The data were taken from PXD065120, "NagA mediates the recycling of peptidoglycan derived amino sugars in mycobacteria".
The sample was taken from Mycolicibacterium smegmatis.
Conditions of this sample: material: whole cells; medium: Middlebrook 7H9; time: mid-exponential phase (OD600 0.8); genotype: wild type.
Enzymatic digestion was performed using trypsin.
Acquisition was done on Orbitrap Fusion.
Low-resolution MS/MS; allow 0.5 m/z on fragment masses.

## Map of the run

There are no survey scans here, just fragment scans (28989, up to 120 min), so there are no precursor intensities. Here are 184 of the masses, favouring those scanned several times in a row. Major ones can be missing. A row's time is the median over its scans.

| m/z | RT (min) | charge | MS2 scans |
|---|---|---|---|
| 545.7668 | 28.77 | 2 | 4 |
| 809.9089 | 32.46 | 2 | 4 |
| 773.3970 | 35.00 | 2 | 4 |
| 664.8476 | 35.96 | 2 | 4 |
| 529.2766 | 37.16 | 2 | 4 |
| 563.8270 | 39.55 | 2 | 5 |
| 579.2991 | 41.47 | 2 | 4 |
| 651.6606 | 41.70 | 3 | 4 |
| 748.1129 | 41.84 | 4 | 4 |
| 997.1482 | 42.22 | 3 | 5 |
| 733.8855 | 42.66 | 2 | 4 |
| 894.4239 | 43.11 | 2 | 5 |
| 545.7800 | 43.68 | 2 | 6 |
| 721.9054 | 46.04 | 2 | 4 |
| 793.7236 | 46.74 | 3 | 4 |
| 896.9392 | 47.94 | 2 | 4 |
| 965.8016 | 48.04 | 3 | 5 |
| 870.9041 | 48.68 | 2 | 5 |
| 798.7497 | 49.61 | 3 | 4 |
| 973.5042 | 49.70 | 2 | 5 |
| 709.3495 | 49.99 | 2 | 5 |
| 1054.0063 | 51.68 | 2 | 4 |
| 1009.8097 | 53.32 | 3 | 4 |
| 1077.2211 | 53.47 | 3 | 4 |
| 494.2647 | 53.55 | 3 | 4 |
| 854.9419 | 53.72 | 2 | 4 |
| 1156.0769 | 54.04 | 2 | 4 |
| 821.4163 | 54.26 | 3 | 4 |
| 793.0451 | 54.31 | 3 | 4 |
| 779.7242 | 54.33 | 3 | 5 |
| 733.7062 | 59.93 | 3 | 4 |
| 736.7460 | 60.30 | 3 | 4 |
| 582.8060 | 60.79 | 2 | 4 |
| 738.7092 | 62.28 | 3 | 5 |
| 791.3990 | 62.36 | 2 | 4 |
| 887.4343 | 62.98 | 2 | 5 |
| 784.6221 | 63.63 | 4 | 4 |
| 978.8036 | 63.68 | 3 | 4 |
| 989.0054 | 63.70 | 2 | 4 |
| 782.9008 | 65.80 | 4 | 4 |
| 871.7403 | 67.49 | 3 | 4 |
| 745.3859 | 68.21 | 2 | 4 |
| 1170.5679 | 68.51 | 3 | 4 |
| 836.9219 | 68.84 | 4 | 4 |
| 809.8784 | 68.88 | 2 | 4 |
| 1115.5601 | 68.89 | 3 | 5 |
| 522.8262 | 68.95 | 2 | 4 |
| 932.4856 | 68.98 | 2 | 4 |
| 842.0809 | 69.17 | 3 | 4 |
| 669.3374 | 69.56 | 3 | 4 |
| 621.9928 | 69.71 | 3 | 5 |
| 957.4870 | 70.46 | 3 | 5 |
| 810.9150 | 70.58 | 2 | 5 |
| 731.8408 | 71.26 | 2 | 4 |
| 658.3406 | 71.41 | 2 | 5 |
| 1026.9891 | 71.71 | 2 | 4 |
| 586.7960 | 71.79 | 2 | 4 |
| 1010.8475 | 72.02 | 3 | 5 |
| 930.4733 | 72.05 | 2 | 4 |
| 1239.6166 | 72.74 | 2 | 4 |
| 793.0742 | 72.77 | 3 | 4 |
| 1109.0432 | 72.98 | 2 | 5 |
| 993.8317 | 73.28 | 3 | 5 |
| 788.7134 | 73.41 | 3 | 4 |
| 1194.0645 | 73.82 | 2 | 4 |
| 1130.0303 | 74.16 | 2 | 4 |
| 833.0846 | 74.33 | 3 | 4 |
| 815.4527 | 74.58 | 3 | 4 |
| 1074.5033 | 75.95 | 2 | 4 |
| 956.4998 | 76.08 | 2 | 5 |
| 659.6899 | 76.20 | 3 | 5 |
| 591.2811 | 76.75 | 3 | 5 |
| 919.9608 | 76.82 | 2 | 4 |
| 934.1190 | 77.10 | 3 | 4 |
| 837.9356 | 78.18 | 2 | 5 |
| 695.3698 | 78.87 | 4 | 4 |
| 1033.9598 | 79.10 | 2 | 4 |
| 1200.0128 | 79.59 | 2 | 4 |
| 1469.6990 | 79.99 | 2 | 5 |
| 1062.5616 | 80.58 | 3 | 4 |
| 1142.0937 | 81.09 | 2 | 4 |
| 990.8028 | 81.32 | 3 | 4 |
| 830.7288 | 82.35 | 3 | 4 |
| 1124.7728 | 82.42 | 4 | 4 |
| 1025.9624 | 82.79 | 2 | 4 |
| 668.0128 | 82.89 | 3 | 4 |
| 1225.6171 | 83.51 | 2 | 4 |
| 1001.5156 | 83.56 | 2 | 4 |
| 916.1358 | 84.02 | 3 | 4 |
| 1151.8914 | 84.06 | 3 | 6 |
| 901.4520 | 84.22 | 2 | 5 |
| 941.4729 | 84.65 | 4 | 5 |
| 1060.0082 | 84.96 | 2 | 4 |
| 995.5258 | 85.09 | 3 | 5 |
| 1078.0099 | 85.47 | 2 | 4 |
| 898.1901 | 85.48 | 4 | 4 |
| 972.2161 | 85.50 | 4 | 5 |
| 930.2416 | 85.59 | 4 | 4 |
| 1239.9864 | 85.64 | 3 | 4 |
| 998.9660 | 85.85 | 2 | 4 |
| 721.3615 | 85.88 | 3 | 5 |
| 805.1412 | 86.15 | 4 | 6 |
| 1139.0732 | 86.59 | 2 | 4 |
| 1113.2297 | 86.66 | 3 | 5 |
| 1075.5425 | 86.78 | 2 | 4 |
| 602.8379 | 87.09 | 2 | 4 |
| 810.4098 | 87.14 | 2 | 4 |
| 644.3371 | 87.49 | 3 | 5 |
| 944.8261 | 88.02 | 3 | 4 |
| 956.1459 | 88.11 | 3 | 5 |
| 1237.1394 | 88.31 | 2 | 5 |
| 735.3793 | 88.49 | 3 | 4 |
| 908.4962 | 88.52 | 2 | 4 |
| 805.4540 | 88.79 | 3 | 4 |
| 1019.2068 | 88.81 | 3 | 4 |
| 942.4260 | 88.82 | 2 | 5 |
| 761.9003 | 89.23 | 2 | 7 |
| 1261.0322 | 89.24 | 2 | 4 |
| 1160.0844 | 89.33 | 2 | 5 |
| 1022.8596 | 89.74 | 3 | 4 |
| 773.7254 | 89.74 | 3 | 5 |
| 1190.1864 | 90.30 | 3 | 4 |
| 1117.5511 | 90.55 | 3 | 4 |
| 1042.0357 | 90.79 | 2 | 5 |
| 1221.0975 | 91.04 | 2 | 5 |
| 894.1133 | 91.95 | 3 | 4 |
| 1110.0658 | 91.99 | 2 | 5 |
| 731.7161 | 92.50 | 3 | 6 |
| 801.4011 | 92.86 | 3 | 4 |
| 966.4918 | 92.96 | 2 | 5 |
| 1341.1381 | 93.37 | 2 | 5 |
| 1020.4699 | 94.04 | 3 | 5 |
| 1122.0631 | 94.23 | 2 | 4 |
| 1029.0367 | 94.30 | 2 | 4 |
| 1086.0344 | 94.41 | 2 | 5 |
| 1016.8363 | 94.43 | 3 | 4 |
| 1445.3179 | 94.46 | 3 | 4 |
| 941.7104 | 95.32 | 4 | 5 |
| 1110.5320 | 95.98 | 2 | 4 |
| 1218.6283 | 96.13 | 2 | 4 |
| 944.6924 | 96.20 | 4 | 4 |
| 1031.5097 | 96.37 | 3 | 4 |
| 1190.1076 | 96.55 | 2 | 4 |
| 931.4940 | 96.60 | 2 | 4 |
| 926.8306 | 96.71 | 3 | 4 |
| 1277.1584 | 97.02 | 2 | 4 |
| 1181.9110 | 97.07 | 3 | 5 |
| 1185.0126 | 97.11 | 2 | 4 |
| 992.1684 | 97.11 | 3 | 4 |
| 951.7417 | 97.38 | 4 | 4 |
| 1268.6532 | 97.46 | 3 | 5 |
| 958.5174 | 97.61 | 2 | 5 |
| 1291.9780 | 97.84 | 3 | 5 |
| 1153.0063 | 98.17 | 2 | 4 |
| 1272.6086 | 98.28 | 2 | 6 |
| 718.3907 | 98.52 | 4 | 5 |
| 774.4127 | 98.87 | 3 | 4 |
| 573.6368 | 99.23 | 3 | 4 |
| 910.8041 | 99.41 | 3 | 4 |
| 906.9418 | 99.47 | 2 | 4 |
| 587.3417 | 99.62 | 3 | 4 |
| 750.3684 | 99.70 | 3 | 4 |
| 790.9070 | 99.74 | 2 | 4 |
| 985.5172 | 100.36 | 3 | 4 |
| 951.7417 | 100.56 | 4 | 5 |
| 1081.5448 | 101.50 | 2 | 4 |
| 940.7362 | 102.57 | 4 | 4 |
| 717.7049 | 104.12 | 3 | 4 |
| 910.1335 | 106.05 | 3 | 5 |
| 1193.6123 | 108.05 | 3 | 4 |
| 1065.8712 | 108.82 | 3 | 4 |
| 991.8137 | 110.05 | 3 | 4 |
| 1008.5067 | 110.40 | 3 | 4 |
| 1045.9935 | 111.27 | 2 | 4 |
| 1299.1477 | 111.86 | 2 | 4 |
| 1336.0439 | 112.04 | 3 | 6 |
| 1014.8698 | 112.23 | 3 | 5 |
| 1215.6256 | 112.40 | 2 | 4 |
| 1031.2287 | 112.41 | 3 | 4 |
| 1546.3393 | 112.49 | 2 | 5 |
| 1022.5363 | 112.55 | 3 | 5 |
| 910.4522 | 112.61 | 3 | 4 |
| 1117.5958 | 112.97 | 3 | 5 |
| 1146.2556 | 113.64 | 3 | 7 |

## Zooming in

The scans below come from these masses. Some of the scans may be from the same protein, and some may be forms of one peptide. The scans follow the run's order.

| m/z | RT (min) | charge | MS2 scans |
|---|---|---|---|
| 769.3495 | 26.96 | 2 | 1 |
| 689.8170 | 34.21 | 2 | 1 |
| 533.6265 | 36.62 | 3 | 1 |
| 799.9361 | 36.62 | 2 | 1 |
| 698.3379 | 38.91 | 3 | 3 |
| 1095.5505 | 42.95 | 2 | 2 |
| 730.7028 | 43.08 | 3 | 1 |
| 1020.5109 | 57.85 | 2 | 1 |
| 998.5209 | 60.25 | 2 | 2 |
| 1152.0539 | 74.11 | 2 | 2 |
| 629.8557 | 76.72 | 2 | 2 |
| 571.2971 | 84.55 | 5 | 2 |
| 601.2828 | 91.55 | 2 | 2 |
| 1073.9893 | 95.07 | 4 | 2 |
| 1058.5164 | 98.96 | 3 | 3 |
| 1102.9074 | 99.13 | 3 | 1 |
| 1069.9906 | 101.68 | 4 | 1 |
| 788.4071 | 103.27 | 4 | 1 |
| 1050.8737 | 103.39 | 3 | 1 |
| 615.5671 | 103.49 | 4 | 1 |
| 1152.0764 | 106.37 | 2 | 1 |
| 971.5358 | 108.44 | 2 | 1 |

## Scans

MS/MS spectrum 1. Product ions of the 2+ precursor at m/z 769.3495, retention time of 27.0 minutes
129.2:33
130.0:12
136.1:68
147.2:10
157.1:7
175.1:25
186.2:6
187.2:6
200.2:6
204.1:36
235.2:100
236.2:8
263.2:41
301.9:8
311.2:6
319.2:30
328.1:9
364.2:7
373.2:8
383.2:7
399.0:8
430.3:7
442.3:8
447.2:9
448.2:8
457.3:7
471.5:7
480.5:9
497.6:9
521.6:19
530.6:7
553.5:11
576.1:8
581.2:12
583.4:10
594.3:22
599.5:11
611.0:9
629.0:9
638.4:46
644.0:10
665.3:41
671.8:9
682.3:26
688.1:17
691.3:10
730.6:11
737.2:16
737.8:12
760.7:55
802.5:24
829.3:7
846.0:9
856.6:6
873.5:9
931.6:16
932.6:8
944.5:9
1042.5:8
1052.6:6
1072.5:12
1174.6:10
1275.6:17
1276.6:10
Assigned peaks: 147.2 [y1], 204.1 [y2], 319.2 [y3], 447.2 [y4], 594.3 [y5], 665.3 [y6], 802.5 [y7], 931.6 [y8], 530.6 [y9²⁺], 1174.6 [y10], 1275.6 [y11], 638.4 [y11²⁺], 688.1 [y12²⁺], 263.2 [b2], 364.2 [b3], 873.5 [b7], 944.5 [b8], 129.2 [y1-H2O], 186.2 [y2-H2O], 430.3 [y4-NH3], 457.3 [y8-H2O²⁺], 1042.5 [y9-NH3], 235.2 [a2], 760.7 [precursor-H2O²⁺], 932.6 [y8 M+1], 1276.6 [y11 M+1]
Call: YVTDQEHAFQDGK (99%)

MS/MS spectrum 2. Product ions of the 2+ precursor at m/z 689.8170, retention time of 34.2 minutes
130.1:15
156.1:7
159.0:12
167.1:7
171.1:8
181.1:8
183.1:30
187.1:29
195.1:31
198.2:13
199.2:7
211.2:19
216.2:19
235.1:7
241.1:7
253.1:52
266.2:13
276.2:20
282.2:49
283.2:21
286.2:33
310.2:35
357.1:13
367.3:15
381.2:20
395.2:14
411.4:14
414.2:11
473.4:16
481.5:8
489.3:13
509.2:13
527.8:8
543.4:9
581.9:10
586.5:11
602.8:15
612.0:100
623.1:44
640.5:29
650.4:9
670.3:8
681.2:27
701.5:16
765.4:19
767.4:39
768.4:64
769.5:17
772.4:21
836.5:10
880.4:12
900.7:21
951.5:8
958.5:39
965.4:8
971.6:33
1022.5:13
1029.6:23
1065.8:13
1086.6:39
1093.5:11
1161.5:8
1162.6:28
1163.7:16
Assigned peaks: 650.4 [y6], 765.4 [y7], 836.5 [y8], 965.4 [y9], 1022.5 [y10], 1093.5 [y11], 187.1 [b2], 286.2 [b3], 357.1 [b4], 414.2 [b5], 543.4 [b6], 159.0 [a2], 681.2 [precursor-H2O²⁺]
Call: DAVAGEADLGGTM[+15.9949]R (90%)

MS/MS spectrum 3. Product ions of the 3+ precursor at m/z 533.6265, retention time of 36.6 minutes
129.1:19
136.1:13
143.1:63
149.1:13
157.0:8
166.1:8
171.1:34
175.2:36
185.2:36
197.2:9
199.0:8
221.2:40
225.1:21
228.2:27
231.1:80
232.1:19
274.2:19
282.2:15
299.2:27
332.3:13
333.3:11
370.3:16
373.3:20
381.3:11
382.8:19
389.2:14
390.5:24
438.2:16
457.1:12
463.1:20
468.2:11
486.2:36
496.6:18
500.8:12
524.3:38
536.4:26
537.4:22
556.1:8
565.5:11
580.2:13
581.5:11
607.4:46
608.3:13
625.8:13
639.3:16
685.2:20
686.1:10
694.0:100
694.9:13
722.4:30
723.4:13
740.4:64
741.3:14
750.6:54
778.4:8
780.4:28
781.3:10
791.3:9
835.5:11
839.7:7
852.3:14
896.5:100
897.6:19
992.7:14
Assigned peaks: 175.2 [y1], 274.2 [y2], 373.3 [y3], 536.4 [y4], 607.4 [y5], 722.4 [y6], 835.5 [y7], 694.0 [y11²⁺], 750.6 [y12²⁺], 382.8 [b6²⁺], 992.7 [b8], 157.0 [y1-H2O], 332.3 [b3-H2O], 185.2 [a2], 136.1 [Imm-Y], 608.3 [y5 M+1], 723.4 [y6 M+1]
Call: VLHREELDAYVVR (99%)

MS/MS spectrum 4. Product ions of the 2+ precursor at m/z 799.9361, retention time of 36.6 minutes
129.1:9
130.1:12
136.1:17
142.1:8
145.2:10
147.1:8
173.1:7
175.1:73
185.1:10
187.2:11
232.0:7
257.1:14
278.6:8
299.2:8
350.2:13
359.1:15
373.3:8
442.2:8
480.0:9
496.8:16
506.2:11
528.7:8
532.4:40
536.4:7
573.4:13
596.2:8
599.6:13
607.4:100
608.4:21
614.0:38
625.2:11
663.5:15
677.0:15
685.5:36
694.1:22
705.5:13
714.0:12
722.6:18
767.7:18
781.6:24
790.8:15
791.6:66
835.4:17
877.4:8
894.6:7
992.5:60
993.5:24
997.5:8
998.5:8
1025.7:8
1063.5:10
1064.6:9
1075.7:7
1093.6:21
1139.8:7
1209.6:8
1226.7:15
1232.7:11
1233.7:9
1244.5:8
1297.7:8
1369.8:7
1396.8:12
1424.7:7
Same neutral mass as scan 3, at another charge and at about the same time. The peaks in common include that scan's b8, y1, y3, y4, y5, y6, y7 and y11²⁺.
Assigned peaks: 175.1 [y1], 373.3 [y3], 536.4 [y4], 607.4 [y5], 722.6 [y6], 835.4 [y7], 1093.6 [y9], 694.1 [y11²⁺], 350.2 [b3], 877.4 [b7], 992.5 [b8], 496.8 [b8²⁺], 1063.5 [b9], 532.4 [b9²⁺], 1226.7 [b10], 614.0 [b10²⁺], 663.5 [b11²⁺], 1424.7 [b12], 1075.7 [y9-H2O], 1232.7 [y10-NH3], 1369.8 [y11-NH3], 1209.6 [b10-NH3], 185.1 [a2], 1297.7 [a11], 1396.8 [a12], 790.8 [precursor-H2O²⁺], 136.1 [Imm-Y], 608.4 [y5 M+1], 993.5 [b8 M+1], 1233.7 [y10-NH3 M+1]
Call: VLHREELDAYVVR (99%)

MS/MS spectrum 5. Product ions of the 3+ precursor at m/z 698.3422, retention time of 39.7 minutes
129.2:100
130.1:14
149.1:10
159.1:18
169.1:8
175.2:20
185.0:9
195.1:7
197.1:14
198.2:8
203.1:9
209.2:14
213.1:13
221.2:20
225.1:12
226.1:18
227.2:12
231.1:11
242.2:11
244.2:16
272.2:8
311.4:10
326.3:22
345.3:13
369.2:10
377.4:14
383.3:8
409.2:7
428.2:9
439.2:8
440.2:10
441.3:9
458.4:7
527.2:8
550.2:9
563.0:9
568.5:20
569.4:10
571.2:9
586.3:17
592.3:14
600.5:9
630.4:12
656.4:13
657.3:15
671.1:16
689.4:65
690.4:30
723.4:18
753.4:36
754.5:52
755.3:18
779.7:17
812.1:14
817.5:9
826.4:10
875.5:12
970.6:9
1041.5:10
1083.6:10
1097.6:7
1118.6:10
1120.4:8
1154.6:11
Assigned peaks: 175.2 [y1], 753.4 [y6], 377.4 [y6²⁺], 754.5 [y12²⁺], 875.5 [y14²⁺], 231.1 [b2], 586.3 [b5], 1097.6 [b9], 671.1 [b11²⁺], 213.1 [b2-H2O], 326.3 [b3-H2O], 203.1 [a2], 656.4 [y5 or y10²⁺], 159.1 [Imm-W]
Call: ETIKNPVEWDKPYNM[+15.9949]GR (99%)

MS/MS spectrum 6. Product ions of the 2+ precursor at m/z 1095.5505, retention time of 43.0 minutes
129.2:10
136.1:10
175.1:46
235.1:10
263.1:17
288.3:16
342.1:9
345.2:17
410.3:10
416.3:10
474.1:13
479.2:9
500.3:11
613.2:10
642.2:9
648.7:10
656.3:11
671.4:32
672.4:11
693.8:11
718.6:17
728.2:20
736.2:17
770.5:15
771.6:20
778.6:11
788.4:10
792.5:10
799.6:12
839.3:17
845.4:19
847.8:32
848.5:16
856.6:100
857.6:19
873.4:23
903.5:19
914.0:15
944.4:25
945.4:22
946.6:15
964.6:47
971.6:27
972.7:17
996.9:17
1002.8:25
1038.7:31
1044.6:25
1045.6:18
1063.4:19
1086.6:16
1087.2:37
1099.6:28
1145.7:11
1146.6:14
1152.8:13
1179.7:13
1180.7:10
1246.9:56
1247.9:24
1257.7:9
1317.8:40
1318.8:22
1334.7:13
Relative to scan 1, this peptide measures about 652.40 Da heavier. The peaks in common include that scan's b2, b7 and b8. Moved by the same mass: scan 1's y1 to 799.6 (y7 here), y2 to 856.6 (y8 here), y3 to 971.6 (y9 here), y4 to 1099.6 (y10 here), y5 to 1246.9 (y11 here).
Assigned peaks: 175.1 [y1], 288.3 [y2], 500.3 [y4], 671.4 [y6], 799.6 [y7], 856.6 [y8], 971.6 [y9], 1099.6 [y10], 1246.9 [y11], 1317.8 [y12], 728.2 [y13²⁺], 792.5 [y14²⁺], 914.0 [y16²⁺], 964.6 [y17²⁺], 263.1 [b2], 479.2 [b4], 873.4 [b7], 944.4 [b8], 1334.7 [b11], 235.1 [a2], 845.4 [a7], 1086.6 [precursor-H2O²⁺], 672.4 [y6 M+1], 857.6 [y8 M+1], 972.7 [y9 M+1], 1247.9 [y11 M+1], 1318.8 [y12 M+1]
Call: YVTDQEHAFQDGKGNLVIR (99%)

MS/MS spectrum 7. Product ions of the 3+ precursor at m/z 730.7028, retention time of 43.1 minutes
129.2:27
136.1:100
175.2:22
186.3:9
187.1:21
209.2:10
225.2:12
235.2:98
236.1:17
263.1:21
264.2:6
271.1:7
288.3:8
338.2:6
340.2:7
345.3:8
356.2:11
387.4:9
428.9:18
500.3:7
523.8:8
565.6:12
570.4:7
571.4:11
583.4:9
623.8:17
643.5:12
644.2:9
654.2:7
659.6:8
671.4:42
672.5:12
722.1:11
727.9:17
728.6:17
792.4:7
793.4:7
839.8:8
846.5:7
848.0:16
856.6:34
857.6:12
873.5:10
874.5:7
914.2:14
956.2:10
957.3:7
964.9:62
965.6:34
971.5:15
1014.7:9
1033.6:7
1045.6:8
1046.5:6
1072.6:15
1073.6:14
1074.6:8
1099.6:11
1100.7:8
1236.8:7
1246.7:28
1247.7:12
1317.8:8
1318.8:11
Same neutral mass as scan 6, in a different charge state and at about the same time. The peaks in common include scan 6's y9, y10, y11, y12, y13²⁺, y14²⁺, y16²⁺ and y17²⁺.
Assigned peaks: 175.2 [y1], 288.3 [y2], 387.4 [y3], 500.3 [y4], 671.4 [y6], 856.6 [y8], 428.9 [y8²⁺], 971.5 [y9], 1099.6 [y10], 1246.7 [y11], 623.8 [y11²⁺], 1317.8 [y12], 659.6 [y12²⁺], 727.9 [y13²⁺], 792.4 [y14²⁺], 571.4 [y15³⁺], 914.2 [y16²⁺], 964.9 [y17²⁺], 643.5 [y17³⁺], 263.1 [b2], 873.5 [b7], 235.2 [a2], 136.1 [Imm-Y], 672.5 [y6 M+1], 857.6 [y8 M+1], 1100.7 [y10 M+1], 1247.7 [y11 M+1]
Call: YVTDQEHAFQDGKGNLVIR (99%)

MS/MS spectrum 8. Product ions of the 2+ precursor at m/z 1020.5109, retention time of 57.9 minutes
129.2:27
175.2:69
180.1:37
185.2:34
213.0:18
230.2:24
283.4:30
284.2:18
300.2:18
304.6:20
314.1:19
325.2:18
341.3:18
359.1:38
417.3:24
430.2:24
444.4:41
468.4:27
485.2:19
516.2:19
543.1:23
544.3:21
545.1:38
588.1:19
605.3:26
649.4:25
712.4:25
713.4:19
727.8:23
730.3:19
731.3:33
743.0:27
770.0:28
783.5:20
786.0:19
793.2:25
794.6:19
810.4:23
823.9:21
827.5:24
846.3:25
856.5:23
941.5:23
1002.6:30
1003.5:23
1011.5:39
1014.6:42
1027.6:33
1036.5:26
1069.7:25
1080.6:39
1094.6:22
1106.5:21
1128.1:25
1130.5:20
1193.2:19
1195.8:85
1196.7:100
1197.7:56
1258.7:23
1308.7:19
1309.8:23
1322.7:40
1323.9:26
Assigned peaks: 175.2 [y1], 444.4 [y4], 1080.6 [y10], 1322.7 [y12], 468.4 [b5], 605.3 [b6], 1011.5 [precursor-H2O²⁺], 1323.9 [y12 M+1]
Call: ANPNAHIEIGTEAYDVVAR (99%)

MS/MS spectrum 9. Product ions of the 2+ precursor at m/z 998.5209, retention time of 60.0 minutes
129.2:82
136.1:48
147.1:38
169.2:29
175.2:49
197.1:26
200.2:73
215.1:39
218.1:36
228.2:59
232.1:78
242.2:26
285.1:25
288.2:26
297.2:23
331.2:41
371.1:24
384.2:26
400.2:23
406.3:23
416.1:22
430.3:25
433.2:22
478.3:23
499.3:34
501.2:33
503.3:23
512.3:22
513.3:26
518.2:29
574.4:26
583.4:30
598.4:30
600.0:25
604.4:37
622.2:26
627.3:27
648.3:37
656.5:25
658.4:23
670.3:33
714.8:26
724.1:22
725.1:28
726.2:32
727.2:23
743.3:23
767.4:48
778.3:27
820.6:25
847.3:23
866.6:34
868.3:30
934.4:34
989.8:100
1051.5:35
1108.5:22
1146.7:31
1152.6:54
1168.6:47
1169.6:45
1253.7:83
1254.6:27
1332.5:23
Assigned peaks: 147.1 [y1], 218.1 [y2], 331.2 [y3], 430.3 [y4], 604.4 [y6], 767.4 [y7], 866.6 [y8], 1051.5 [y10], 1152.6 [y11], 1253.7 [y12], 228.2 [b2], 743.3 [b8], 129.2 [y1-H2O], 725.1 [y14-H2O²⁺], 297.2 [b3-H2O], 512.3 [b6-H2O], 513.3 [b6-NH3], 627.3 [b7-NH3], 200.2 [a2], 989.8 [precursor-H2O²⁺], 136.1 [Imm-Y], 1254.6 [y12 M+1]
Call: NLSGSANVTTGQVYSSVIAK (99%)

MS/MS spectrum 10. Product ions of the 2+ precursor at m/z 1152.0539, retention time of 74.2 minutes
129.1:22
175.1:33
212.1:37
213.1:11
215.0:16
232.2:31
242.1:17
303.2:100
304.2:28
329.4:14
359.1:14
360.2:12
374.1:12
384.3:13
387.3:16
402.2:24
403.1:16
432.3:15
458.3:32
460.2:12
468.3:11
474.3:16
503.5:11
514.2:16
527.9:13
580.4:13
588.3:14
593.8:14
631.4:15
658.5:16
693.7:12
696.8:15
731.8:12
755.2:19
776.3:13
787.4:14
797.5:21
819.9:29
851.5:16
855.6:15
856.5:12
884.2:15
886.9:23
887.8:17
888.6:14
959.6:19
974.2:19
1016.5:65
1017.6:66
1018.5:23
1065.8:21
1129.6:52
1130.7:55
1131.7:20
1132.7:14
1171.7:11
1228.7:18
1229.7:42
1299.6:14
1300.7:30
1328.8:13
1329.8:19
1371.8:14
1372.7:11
Assigned peaks: 175.1 [y1], 458.3 [y4], 658.5 [y6], 787.4 [y7], 959.6 [y9], 1016.5 [y10], 1129.6 [y11], 1228.7 [y12], 1299.6 [y13], 232.2 [b2], 303.2 [b3], 402.2 [b4], 384.3 [b4-H2O]
Call: AC[+57.0215]AVEPTGM[+15.9949]AAVLGGDEAEVLAR (99%)

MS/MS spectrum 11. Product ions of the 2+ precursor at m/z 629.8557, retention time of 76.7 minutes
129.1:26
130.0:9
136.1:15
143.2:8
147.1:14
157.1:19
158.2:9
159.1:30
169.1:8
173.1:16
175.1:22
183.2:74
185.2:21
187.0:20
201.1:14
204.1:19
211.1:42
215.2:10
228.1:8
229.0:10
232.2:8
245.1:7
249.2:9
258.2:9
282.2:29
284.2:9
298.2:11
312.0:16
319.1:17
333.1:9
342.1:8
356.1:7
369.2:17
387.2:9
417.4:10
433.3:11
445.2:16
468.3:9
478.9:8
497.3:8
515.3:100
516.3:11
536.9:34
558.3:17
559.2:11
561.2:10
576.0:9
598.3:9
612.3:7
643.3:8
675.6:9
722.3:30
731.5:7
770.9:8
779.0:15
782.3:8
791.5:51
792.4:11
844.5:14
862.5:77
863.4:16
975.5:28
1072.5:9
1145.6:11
Assigned peaks: 147.1 [y1], 204.1 [y2], 319.1 [y3], 515.3 [y5], 791.5 [y7], 862.5 [y8], 975.5 [y9], 1072.5 [y10], 536.9 [y10²⁺], 187.0 [b2], 284.2 [b3], 468.3 [b5], 129.1 [y1-H2O], 497.3 [y5-H2O], 169.1 [b2-H2O], 159.1 [a2], 369.2 [a4], 136.1 [Imm-Y], 516.3 [y5 M+1], 792.4 [y7 M+1], 863.4 [y8 M+1]
Call: VSPLAYLPVDGK (99%)

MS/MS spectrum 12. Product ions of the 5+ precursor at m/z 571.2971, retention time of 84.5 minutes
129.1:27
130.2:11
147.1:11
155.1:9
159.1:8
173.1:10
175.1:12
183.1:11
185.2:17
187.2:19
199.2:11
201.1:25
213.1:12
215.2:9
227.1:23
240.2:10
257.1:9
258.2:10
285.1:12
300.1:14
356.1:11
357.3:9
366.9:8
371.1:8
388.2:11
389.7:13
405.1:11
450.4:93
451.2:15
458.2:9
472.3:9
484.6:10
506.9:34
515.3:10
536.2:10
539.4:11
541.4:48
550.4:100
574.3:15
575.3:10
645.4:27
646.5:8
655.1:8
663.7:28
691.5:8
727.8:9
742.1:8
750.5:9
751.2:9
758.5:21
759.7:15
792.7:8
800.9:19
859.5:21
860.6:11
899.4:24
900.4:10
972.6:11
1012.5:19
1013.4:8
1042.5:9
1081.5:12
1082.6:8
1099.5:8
Assigned peaks: 147.1 [y1], 472.3 [y4], 1099.5 [y10], 550.4 [y10²⁺], 257.1 [b3], 356.1 [b4], 1081.5 [y10-H2O], 183.1 [b2-NH3], 240.2 [b3-NH3], 129.1 [y1-H2O or b3²⁺], 1082.6 [y10-H2O M+1]
Call: AQGVTTEFNTLFETITAISEQVDPIK (90%)

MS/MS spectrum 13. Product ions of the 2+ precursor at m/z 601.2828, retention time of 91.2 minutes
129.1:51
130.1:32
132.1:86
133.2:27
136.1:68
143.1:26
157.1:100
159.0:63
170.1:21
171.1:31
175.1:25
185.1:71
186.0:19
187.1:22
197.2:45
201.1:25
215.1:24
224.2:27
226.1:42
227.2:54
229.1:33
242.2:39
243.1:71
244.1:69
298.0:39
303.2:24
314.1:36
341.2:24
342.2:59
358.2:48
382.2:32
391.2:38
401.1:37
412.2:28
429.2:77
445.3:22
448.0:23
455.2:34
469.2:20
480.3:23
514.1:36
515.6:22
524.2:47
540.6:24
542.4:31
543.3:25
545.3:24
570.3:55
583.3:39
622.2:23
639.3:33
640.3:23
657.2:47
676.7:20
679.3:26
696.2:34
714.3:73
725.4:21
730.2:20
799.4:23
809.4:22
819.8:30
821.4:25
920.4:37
Assigned peaks: 132.1 [y1], 545.3 [y5], 185.1 [b2], 314.1 [b3], 429.2 [b4], 657.2 [b6], 714.3 [b7], 242.2 [y2-H2O], 809.4 [b8-H2O], 157.1 [a2], 799.4 [a8]
Call: SPEDLDGLDQL (99%)

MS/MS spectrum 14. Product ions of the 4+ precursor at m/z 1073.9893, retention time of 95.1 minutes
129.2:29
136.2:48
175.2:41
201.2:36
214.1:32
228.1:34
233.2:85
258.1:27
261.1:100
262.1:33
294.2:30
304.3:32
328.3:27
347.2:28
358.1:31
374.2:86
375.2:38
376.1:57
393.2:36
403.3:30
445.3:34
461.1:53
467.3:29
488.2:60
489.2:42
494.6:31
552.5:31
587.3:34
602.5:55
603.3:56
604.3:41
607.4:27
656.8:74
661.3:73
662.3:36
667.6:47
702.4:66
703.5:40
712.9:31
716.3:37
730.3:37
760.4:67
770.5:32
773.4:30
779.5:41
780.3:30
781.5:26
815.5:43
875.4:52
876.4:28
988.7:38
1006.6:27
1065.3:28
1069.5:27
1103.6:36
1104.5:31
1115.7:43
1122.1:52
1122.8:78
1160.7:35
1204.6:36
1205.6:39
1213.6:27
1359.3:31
Assigned peaks: 175.2 [y1], 304.3 [y2], 467.3 [y3], 604.3 [y4], 661.3 [y5], 760.4 [y6], 875.4 [y7], 1103.6 [y9], 552.5 [y9²⁺], 1204.6 [y10], 1122.1 [y30³⁺], 815.5 [b7], 1359.3 [b24²⁺], 201.2 [a2], 1069.5 [precursor-H2O⁴⁺], 136.2 [Imm-Y], 662.3 [y5 M+1], 876.4 [y7 M+1], 1104.5 [y9 M+1]
Call: LDPYLNVDPGTM[+15.9949]NPFQHGEVFVTEDGAETDLDVGHYER (98%)

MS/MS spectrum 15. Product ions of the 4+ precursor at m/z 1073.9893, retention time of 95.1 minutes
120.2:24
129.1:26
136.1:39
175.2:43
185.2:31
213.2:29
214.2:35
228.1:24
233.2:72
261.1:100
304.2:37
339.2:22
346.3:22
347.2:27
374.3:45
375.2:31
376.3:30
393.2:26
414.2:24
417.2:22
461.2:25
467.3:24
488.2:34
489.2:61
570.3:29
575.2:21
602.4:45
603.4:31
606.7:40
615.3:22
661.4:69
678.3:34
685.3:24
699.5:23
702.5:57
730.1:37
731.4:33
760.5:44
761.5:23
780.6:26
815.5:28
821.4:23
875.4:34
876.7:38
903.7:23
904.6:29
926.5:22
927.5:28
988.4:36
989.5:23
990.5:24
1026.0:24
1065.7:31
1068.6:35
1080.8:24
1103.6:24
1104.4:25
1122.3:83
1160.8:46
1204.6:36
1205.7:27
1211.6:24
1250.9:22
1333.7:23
Same precursor as scan 14 and at about the same time. Shared peaks include that scan's y1, y2, y3, y5, y6, y7, y9 and y10.
Assigned peaks: 175.2 [y1], 304.2 [y2], 467.3 [y3], 661.4 [y5], 760.5 [y6], 875.4 [y7], 988.4 [y8], 1103.6 [y9], 1204.6 [y10], 1333.7 [y11], 731.4 [y13²⁺], 489.2 [b4], 602.4 [b5], 815.5 [b7], 120.2 [Imm-F], 136.1 [Imm-Y], 761.5 [y6 M+1], 989.5 [y8 M+1], 1205.7 [y10 M+1]
Call: LDPYLNVDPGTM[+15.9949]NPFQHGEVFVTEDGAETDLDVGHYER (90%)

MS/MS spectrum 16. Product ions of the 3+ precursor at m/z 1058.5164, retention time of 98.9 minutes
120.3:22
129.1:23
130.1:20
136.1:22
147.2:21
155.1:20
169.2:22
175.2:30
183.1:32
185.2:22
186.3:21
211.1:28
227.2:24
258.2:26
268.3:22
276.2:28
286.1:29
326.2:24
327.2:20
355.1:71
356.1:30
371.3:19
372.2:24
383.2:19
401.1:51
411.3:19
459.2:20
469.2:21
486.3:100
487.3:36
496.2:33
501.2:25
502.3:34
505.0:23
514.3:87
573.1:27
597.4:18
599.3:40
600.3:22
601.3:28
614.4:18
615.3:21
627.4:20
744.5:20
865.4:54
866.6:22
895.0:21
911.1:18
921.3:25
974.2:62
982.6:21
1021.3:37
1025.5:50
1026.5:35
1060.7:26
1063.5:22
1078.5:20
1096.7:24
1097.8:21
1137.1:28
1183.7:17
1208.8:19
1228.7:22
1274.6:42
Assigned peaks: 147.2 [y1], 276.2 [y2], 486.3 [y4], 615.3 [y5], 744.5 [y6], 1025.5 [y9], 1096.7 [y10], 974.2 [y18²⁺], 1274.6 [y23²⁺], 211.1 [b2], 268.3 [b3], 514.3 [b5], 627.4 [b6], 129.1 [y1-H2O], 258.2 [y2-H2O], 371.3 [y3-H2O], 597.4 [y5-H2O], 496.2 [b5-H2O], 183.1 [a2], 487.3 [y4 M+1], 1026.5 [y9 M+1], 1097.8 [y10 M+1]
Call: LPGMDLPEQFVPVEHSDADAPALEEPLEK (90%)

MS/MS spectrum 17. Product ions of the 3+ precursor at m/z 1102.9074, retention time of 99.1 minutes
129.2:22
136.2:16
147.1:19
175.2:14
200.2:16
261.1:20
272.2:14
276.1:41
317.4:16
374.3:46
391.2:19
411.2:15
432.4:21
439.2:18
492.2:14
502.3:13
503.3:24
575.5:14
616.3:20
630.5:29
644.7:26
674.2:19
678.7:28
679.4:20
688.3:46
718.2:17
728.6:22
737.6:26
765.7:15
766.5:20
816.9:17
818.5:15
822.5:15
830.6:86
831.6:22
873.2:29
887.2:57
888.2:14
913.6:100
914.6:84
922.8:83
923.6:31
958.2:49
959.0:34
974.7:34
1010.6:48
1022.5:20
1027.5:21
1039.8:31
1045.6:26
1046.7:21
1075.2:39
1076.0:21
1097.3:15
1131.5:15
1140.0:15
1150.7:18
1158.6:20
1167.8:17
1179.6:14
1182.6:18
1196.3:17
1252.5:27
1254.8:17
Assigned peaks: 147.1 [y1], 317.4 [y3], 432.4 [y4], 818.5 [y8], 974.7 [y10], 1045.6 [y11], 1158.6 [y12], 1010.6 [y21²⁺], 1022.5 [b10], 1150.7 [b12], 644.7 [b13²⁺], 688.3 [b14²⁺], 737.6 [b15²⁺], 830.6 [b17²⁺], 887.2 [b18²⁺], 922.8 [b19²⁺], 958.2 [b20²⁺], 1039.8 [b21²⁺], 1075.2 [b22²⁺], 913.6 [b19-H2O²⁺], 129.2 [a1 or y1-H2O], 1097.3 [precursor-H2O³⁺], 136.2 [Imm-Y], 1046.7 [y11 M+1]
Call: RGHSAAETIVAGHSVGEIAAYAIAGVISADDAVK (99%)

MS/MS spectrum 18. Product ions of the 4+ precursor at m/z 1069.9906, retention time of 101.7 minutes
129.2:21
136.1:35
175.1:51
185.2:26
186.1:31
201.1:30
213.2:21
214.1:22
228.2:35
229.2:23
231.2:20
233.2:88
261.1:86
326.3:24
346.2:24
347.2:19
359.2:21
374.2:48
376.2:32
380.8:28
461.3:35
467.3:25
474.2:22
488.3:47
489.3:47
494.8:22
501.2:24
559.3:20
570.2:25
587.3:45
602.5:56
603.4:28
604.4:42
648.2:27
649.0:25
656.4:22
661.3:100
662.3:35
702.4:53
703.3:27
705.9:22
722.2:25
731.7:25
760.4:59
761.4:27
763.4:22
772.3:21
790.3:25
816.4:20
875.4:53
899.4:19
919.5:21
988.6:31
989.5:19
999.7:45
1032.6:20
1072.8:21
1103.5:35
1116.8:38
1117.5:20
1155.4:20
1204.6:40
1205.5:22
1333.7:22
Compared with scan 14, this peptide measures about 15.99 Da lighter. Recurring here: scan 14's y1, y3, y4, y5, y6, y7, y9 and y10. Moved by the same mass, divided by the ion's charge: that scan's y30³⁺ to 1116.8.
Assigned peaks: 175.1 [y1], 467.3 [y3], 604.4 [y4], 661.3 [y5], 760.4 [y6], 380.8 [y6²⁺], 875.4 [y7], 988.6 [y8], 494.8 [y8²⁺], 1103.5 [y9], 1204.6 [y10], 1333.7 [y11], 1116.8 [y30³⁺], 326.3 [b3], 489.3 [b4], 602.5 [b5], 587.3 [y4-NH3], 201.1 [a2], 136.1 [Imm-Y], 603.4 [b5 M+1], 662.3 [y5 M+1], 761.4 [y6 M+1], 989.5 [y8 M+1], 1205.5 [y10 M+1]
Call: LDPYLNVDPGTMNPFQHGEVFVTEDGAETDLDVGHYER (90%)

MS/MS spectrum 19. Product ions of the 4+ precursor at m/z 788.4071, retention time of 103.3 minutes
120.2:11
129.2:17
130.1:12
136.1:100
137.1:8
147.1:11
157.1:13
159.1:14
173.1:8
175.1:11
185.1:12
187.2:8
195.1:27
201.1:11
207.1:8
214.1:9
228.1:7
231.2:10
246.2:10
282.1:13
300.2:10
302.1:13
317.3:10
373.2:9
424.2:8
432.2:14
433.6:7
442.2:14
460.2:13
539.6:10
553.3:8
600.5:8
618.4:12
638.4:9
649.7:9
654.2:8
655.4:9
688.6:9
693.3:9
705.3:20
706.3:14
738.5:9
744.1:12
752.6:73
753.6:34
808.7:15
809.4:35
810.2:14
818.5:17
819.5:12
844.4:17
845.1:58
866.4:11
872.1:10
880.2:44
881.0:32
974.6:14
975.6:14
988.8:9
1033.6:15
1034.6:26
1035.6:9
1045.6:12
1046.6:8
Against scan 17, the neutral mass is about 156.10 Da lighter. The peaks in common include scan 17's y1, y3, y4, y8, y10 and y11. Moved by the same mass, divided by the ion's charge: scan 17's b10 to 866.4 (b9 here), b17²⁺ to 752.6 (b16²⁺ here), b19²⁺ to 844.4 (b18²⁺ here), b20²⁺ to 880.2 (b19²⁺ here).
Assigned peaks: 147.1 [y1], 246.2 [y2], 317.3 [y3], 159.1 [y3²⁺], 432.2 [y4], 618.4 [y6], 705.3 [y7], 818.5 [y8], 974.6 [y10], 1045.6 [y11], 195.1 [b2], 282.1 [b3], 424.2 [b5], 553.3 [b6], 654.2 [b7], 866.4 [b9], 433.6 [b9²⁺], 752.6 [b16²⁺], 844.4 [b18²⁺], 880.2 [b19²⁺], 228.1 [y2-H2O], 300.2 [y3-NH3], 136.1 [Imm-Y], 1046.6 [y11 M+1]
Call: GHSAAETIVAGHSVGEIAAYAIAGVISADDAVK (99%)

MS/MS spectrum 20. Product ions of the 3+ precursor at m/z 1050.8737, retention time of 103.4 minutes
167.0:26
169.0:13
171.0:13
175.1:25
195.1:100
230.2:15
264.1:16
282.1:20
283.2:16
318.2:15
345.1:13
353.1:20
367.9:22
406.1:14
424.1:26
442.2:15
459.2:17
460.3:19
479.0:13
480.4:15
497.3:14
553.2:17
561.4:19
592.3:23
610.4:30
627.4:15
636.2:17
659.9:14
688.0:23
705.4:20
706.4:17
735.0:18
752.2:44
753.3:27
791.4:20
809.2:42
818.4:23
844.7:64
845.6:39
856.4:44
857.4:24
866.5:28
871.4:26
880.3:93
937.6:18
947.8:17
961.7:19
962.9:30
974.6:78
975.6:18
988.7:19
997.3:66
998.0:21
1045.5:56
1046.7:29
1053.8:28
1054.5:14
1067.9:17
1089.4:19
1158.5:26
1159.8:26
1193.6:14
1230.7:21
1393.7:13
The same neutral mass as scan 19, at another charge and at about the same time. Recurring here: scan 19's b9, b16²⁺, b18²⁺, b19²⁺, y7, y8, y10 and y11.
Assigned peaks: 705.4 [y7], 818.4 [y8], 974.6 [y10], 1045.5 [y11], 1158.5 [y12], 195.1 [b2], 282.1 [b3], 353.1 [b4], 424.1 [b5], 553.2 [b6], 866.5 [b9], 937.6 [b10], 688.0 [b15²⁺], 752.2 [b16²⁺], 809.2 [b17²⁺], 844.7 [b18²⁺], 880.3 [b19²⁺], 961.7 [b20²⁺], 997.3 [b21²⁺], 1053.8 [b22²⁺], 1089.4 [b23²⁺], 264.1 [b3-H2O], 406.1 [b5-H2O], 636.2 [b7-H2O], 167.0 [a2], 975.6 [y10 M+1], 1046.7 [y11 M+1]
Call: GHSAAETIVAGHSVGEIAAYAIAGVISADDAVK (98%)

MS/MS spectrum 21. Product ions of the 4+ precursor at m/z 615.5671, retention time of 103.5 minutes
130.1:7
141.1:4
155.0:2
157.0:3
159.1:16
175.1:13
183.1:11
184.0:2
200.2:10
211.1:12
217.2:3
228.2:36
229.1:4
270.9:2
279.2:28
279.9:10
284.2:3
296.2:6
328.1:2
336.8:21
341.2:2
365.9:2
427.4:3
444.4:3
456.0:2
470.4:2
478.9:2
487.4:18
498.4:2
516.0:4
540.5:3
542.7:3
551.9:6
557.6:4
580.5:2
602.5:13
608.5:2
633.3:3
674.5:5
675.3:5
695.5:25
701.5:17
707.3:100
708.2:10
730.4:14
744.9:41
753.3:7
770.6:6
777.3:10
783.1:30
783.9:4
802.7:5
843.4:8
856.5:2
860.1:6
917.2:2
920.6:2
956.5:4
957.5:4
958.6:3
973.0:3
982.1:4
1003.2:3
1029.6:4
Assigned peaks: 175.1 [y1], 444.4 [y3], 279.2 [y4²⁺], 336.8 [y5²⁺], 487.4 [y7²⁺], 602.5 [y9²⁺], 695.5 [y10²⁺], 860.1 [y13²⁺], 707.3 [y16³⁺], 744.9 [y17³⁺], 783.1 [y18³⁺], 228.2 [b2], 341.2 [b3], 856.5 [b7], 956.5 [y7-NH3], 211.1 [b2-NH3], 200.2 [a2], 159.1 [Imm-W]
Call: LNLPFRDVDWTEWDDLLRR (99%)

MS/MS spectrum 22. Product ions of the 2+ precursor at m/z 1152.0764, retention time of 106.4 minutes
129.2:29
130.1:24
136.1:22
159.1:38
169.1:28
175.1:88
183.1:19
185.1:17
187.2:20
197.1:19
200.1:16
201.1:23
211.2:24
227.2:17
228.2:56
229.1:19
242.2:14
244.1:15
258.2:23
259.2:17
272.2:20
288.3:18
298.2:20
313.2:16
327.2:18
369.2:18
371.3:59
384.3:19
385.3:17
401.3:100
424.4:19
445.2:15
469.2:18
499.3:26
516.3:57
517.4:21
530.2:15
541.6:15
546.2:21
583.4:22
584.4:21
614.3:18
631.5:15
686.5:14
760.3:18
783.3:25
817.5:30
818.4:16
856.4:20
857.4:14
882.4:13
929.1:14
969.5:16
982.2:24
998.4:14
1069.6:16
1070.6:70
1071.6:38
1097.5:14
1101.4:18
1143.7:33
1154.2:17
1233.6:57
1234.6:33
Compared with scan 21, the neutral mass is about 156.10 Da lighter. Recurring here: scan 21's b2, b7 and y1. Moved by the same mass: scan 21's y3 to 288.3 (y2 here).
Assigned peaks: 175.1 [y1], 288.3 [y2], 401.3 [y3], 516.3 [y4], 631.5 [y5], 817.5 [y6], 1233.6 [y9], 982.2 [y15²⁺], 228.2 [b2], 856.4 [b7], 1070.6 [b9], 499.3 [y4-NH3], 614.3 [y5-NH3], 211.2 [b2-NH3], 200.1 [a2], 313.2 [a3], 159.1 [Imm-W], 517.4 [y4 M+1], 818.4 [y6 M+1], 1071.6 [b9 M+1], 1234.6 [y9 M+1]
Call: LNLPFRDVDWTEWDDLLR (99%)

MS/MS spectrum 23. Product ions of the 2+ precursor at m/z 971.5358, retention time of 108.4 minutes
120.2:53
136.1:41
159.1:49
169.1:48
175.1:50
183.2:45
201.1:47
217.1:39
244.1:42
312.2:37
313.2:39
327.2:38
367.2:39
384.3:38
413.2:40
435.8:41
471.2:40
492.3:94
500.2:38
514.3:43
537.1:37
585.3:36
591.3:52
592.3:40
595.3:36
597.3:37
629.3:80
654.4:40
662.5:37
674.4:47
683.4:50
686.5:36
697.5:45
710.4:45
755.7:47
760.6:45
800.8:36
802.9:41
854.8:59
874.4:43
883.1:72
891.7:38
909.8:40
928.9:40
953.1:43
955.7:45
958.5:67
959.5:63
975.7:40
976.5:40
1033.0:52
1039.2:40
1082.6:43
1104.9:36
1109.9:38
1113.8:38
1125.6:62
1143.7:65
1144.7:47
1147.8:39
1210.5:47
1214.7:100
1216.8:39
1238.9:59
Assigned peaks: 674.4 [y5], 537.1 [y9²⁺], 1143.7 [y10], 1214.7 [y11], 244.1 [b3], 597.3 [b7-H2O], 710.4 [b8-H2O], 159.1 [Imm-W], 1144.7 [y10 M+1]
Call: SGVATQAIAALDVALWDLK (90%)

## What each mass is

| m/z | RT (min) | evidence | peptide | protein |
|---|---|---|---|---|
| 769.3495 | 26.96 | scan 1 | YVTDQEHAFQDGK | GH16 domain-containing protein (I7F688) |
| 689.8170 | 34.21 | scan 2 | DAVAGEADLGGTM[+15.9949]R | pyrG |
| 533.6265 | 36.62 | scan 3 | VLHREELDAYVVR | pyrG |
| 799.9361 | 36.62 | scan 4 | VLHREELDAYVVR | pyrG |
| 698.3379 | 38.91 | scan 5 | ETIKNPVEWDKPYNM[+15.9949]GR | GH16 domain-containing protein (I7F688) |
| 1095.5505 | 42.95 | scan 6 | YVTDQEHAFQDGKGNLVIR | GH16 domain-containing protein (I7F688) |
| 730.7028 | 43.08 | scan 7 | YVTDQEHAFQDGKGNLVIR | GH16 domain-containing protein (I7F688) |
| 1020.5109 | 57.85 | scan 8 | ANPNAHIEIGTEAYDVVAR | Hemerythrin HHE cation binding domain protein (I7FKZ9) |
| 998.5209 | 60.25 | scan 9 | NLSGSANVTTGQVYSSVIAK | pyrG |
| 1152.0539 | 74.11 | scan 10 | AC[+57.0215]AVEPTGM[+15.9949]AAVLGGDEAEVLAR | fabD |
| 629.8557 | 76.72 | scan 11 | VSPLAYLPVDGK | Hemerythrin HHE cation binding domain protein (I7FKZ9) |
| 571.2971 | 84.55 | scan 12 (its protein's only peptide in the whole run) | AQGVTTEFNTLFETITAISEQVDPIK | mce (rests on one peptide) |
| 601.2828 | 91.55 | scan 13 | SPEDLDGLDQL | fabD |
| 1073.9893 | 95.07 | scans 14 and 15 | LDPYLNVDPGTM[+15.9949]NPFQHGEVFVTEDGAETDLDVGHYER | pyrG |
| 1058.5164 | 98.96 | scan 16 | LPGMDLPEQFVPVEHSDADAPALEEPLEK | pyrG |
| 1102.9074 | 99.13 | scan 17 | RGHSAAETIVAGHSVGEIAAYAIAGVISADDAVK | fabD |
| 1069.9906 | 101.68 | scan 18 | LDPYLNVDPGTMNPFQHGEVFVTEDGAETDLDVGHYER | pyrG |
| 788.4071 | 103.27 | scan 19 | GHSAAETIVAGHSVGEIAAYAIAGVISADDAVK | fabD |
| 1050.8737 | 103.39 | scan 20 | GHSAAETIVAGHSVGEIAAYAIAGVISADDAVK | fabD |
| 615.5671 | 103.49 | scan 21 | LNLPFRDVDWTEWDDLLRR | pyrG |
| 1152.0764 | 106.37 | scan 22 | LNLPFRDVDWTEWDDLLR | pyrG |
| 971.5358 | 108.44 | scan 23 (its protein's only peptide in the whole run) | SGVATQAIAALDVALWDLK | Mandelate racemase/muconate lactonizing enzyme (A0QNQ4) (rests on one peptide) |

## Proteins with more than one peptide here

- Scans 1, 5, 6 and 7: 3 peptides of GH16 domain-containing protein (MSMEI_0629, I7F688). These scans cover residues 76-111 of its 288 residues.
- Scans 2, 3, 4, 9, 14, 15, 16, 18, 21 and 22: 7 peptides of CTP synthase (pyrG, A0QYQ7). These scans cover residues 50-87, 92-111, 265-277, 279-297, 437-450 and 557-585 of its 590 residues.
- Scans 8 and 11: 2 peptides of Hemerythrin HHE cation binding domain protein (MSMEI_2929, I7FKZ9). These scans cover residues 60-71 and 93-111 of its 151 residues.
- Scans 10, 13, 17, 19 and 20: 4 peptides of Malonyl CoA-acyl carrier protein transacylase (fabD, A0R0B2). These scans cover residues 62-95, 107-129 and 280-290 of its 290 residues.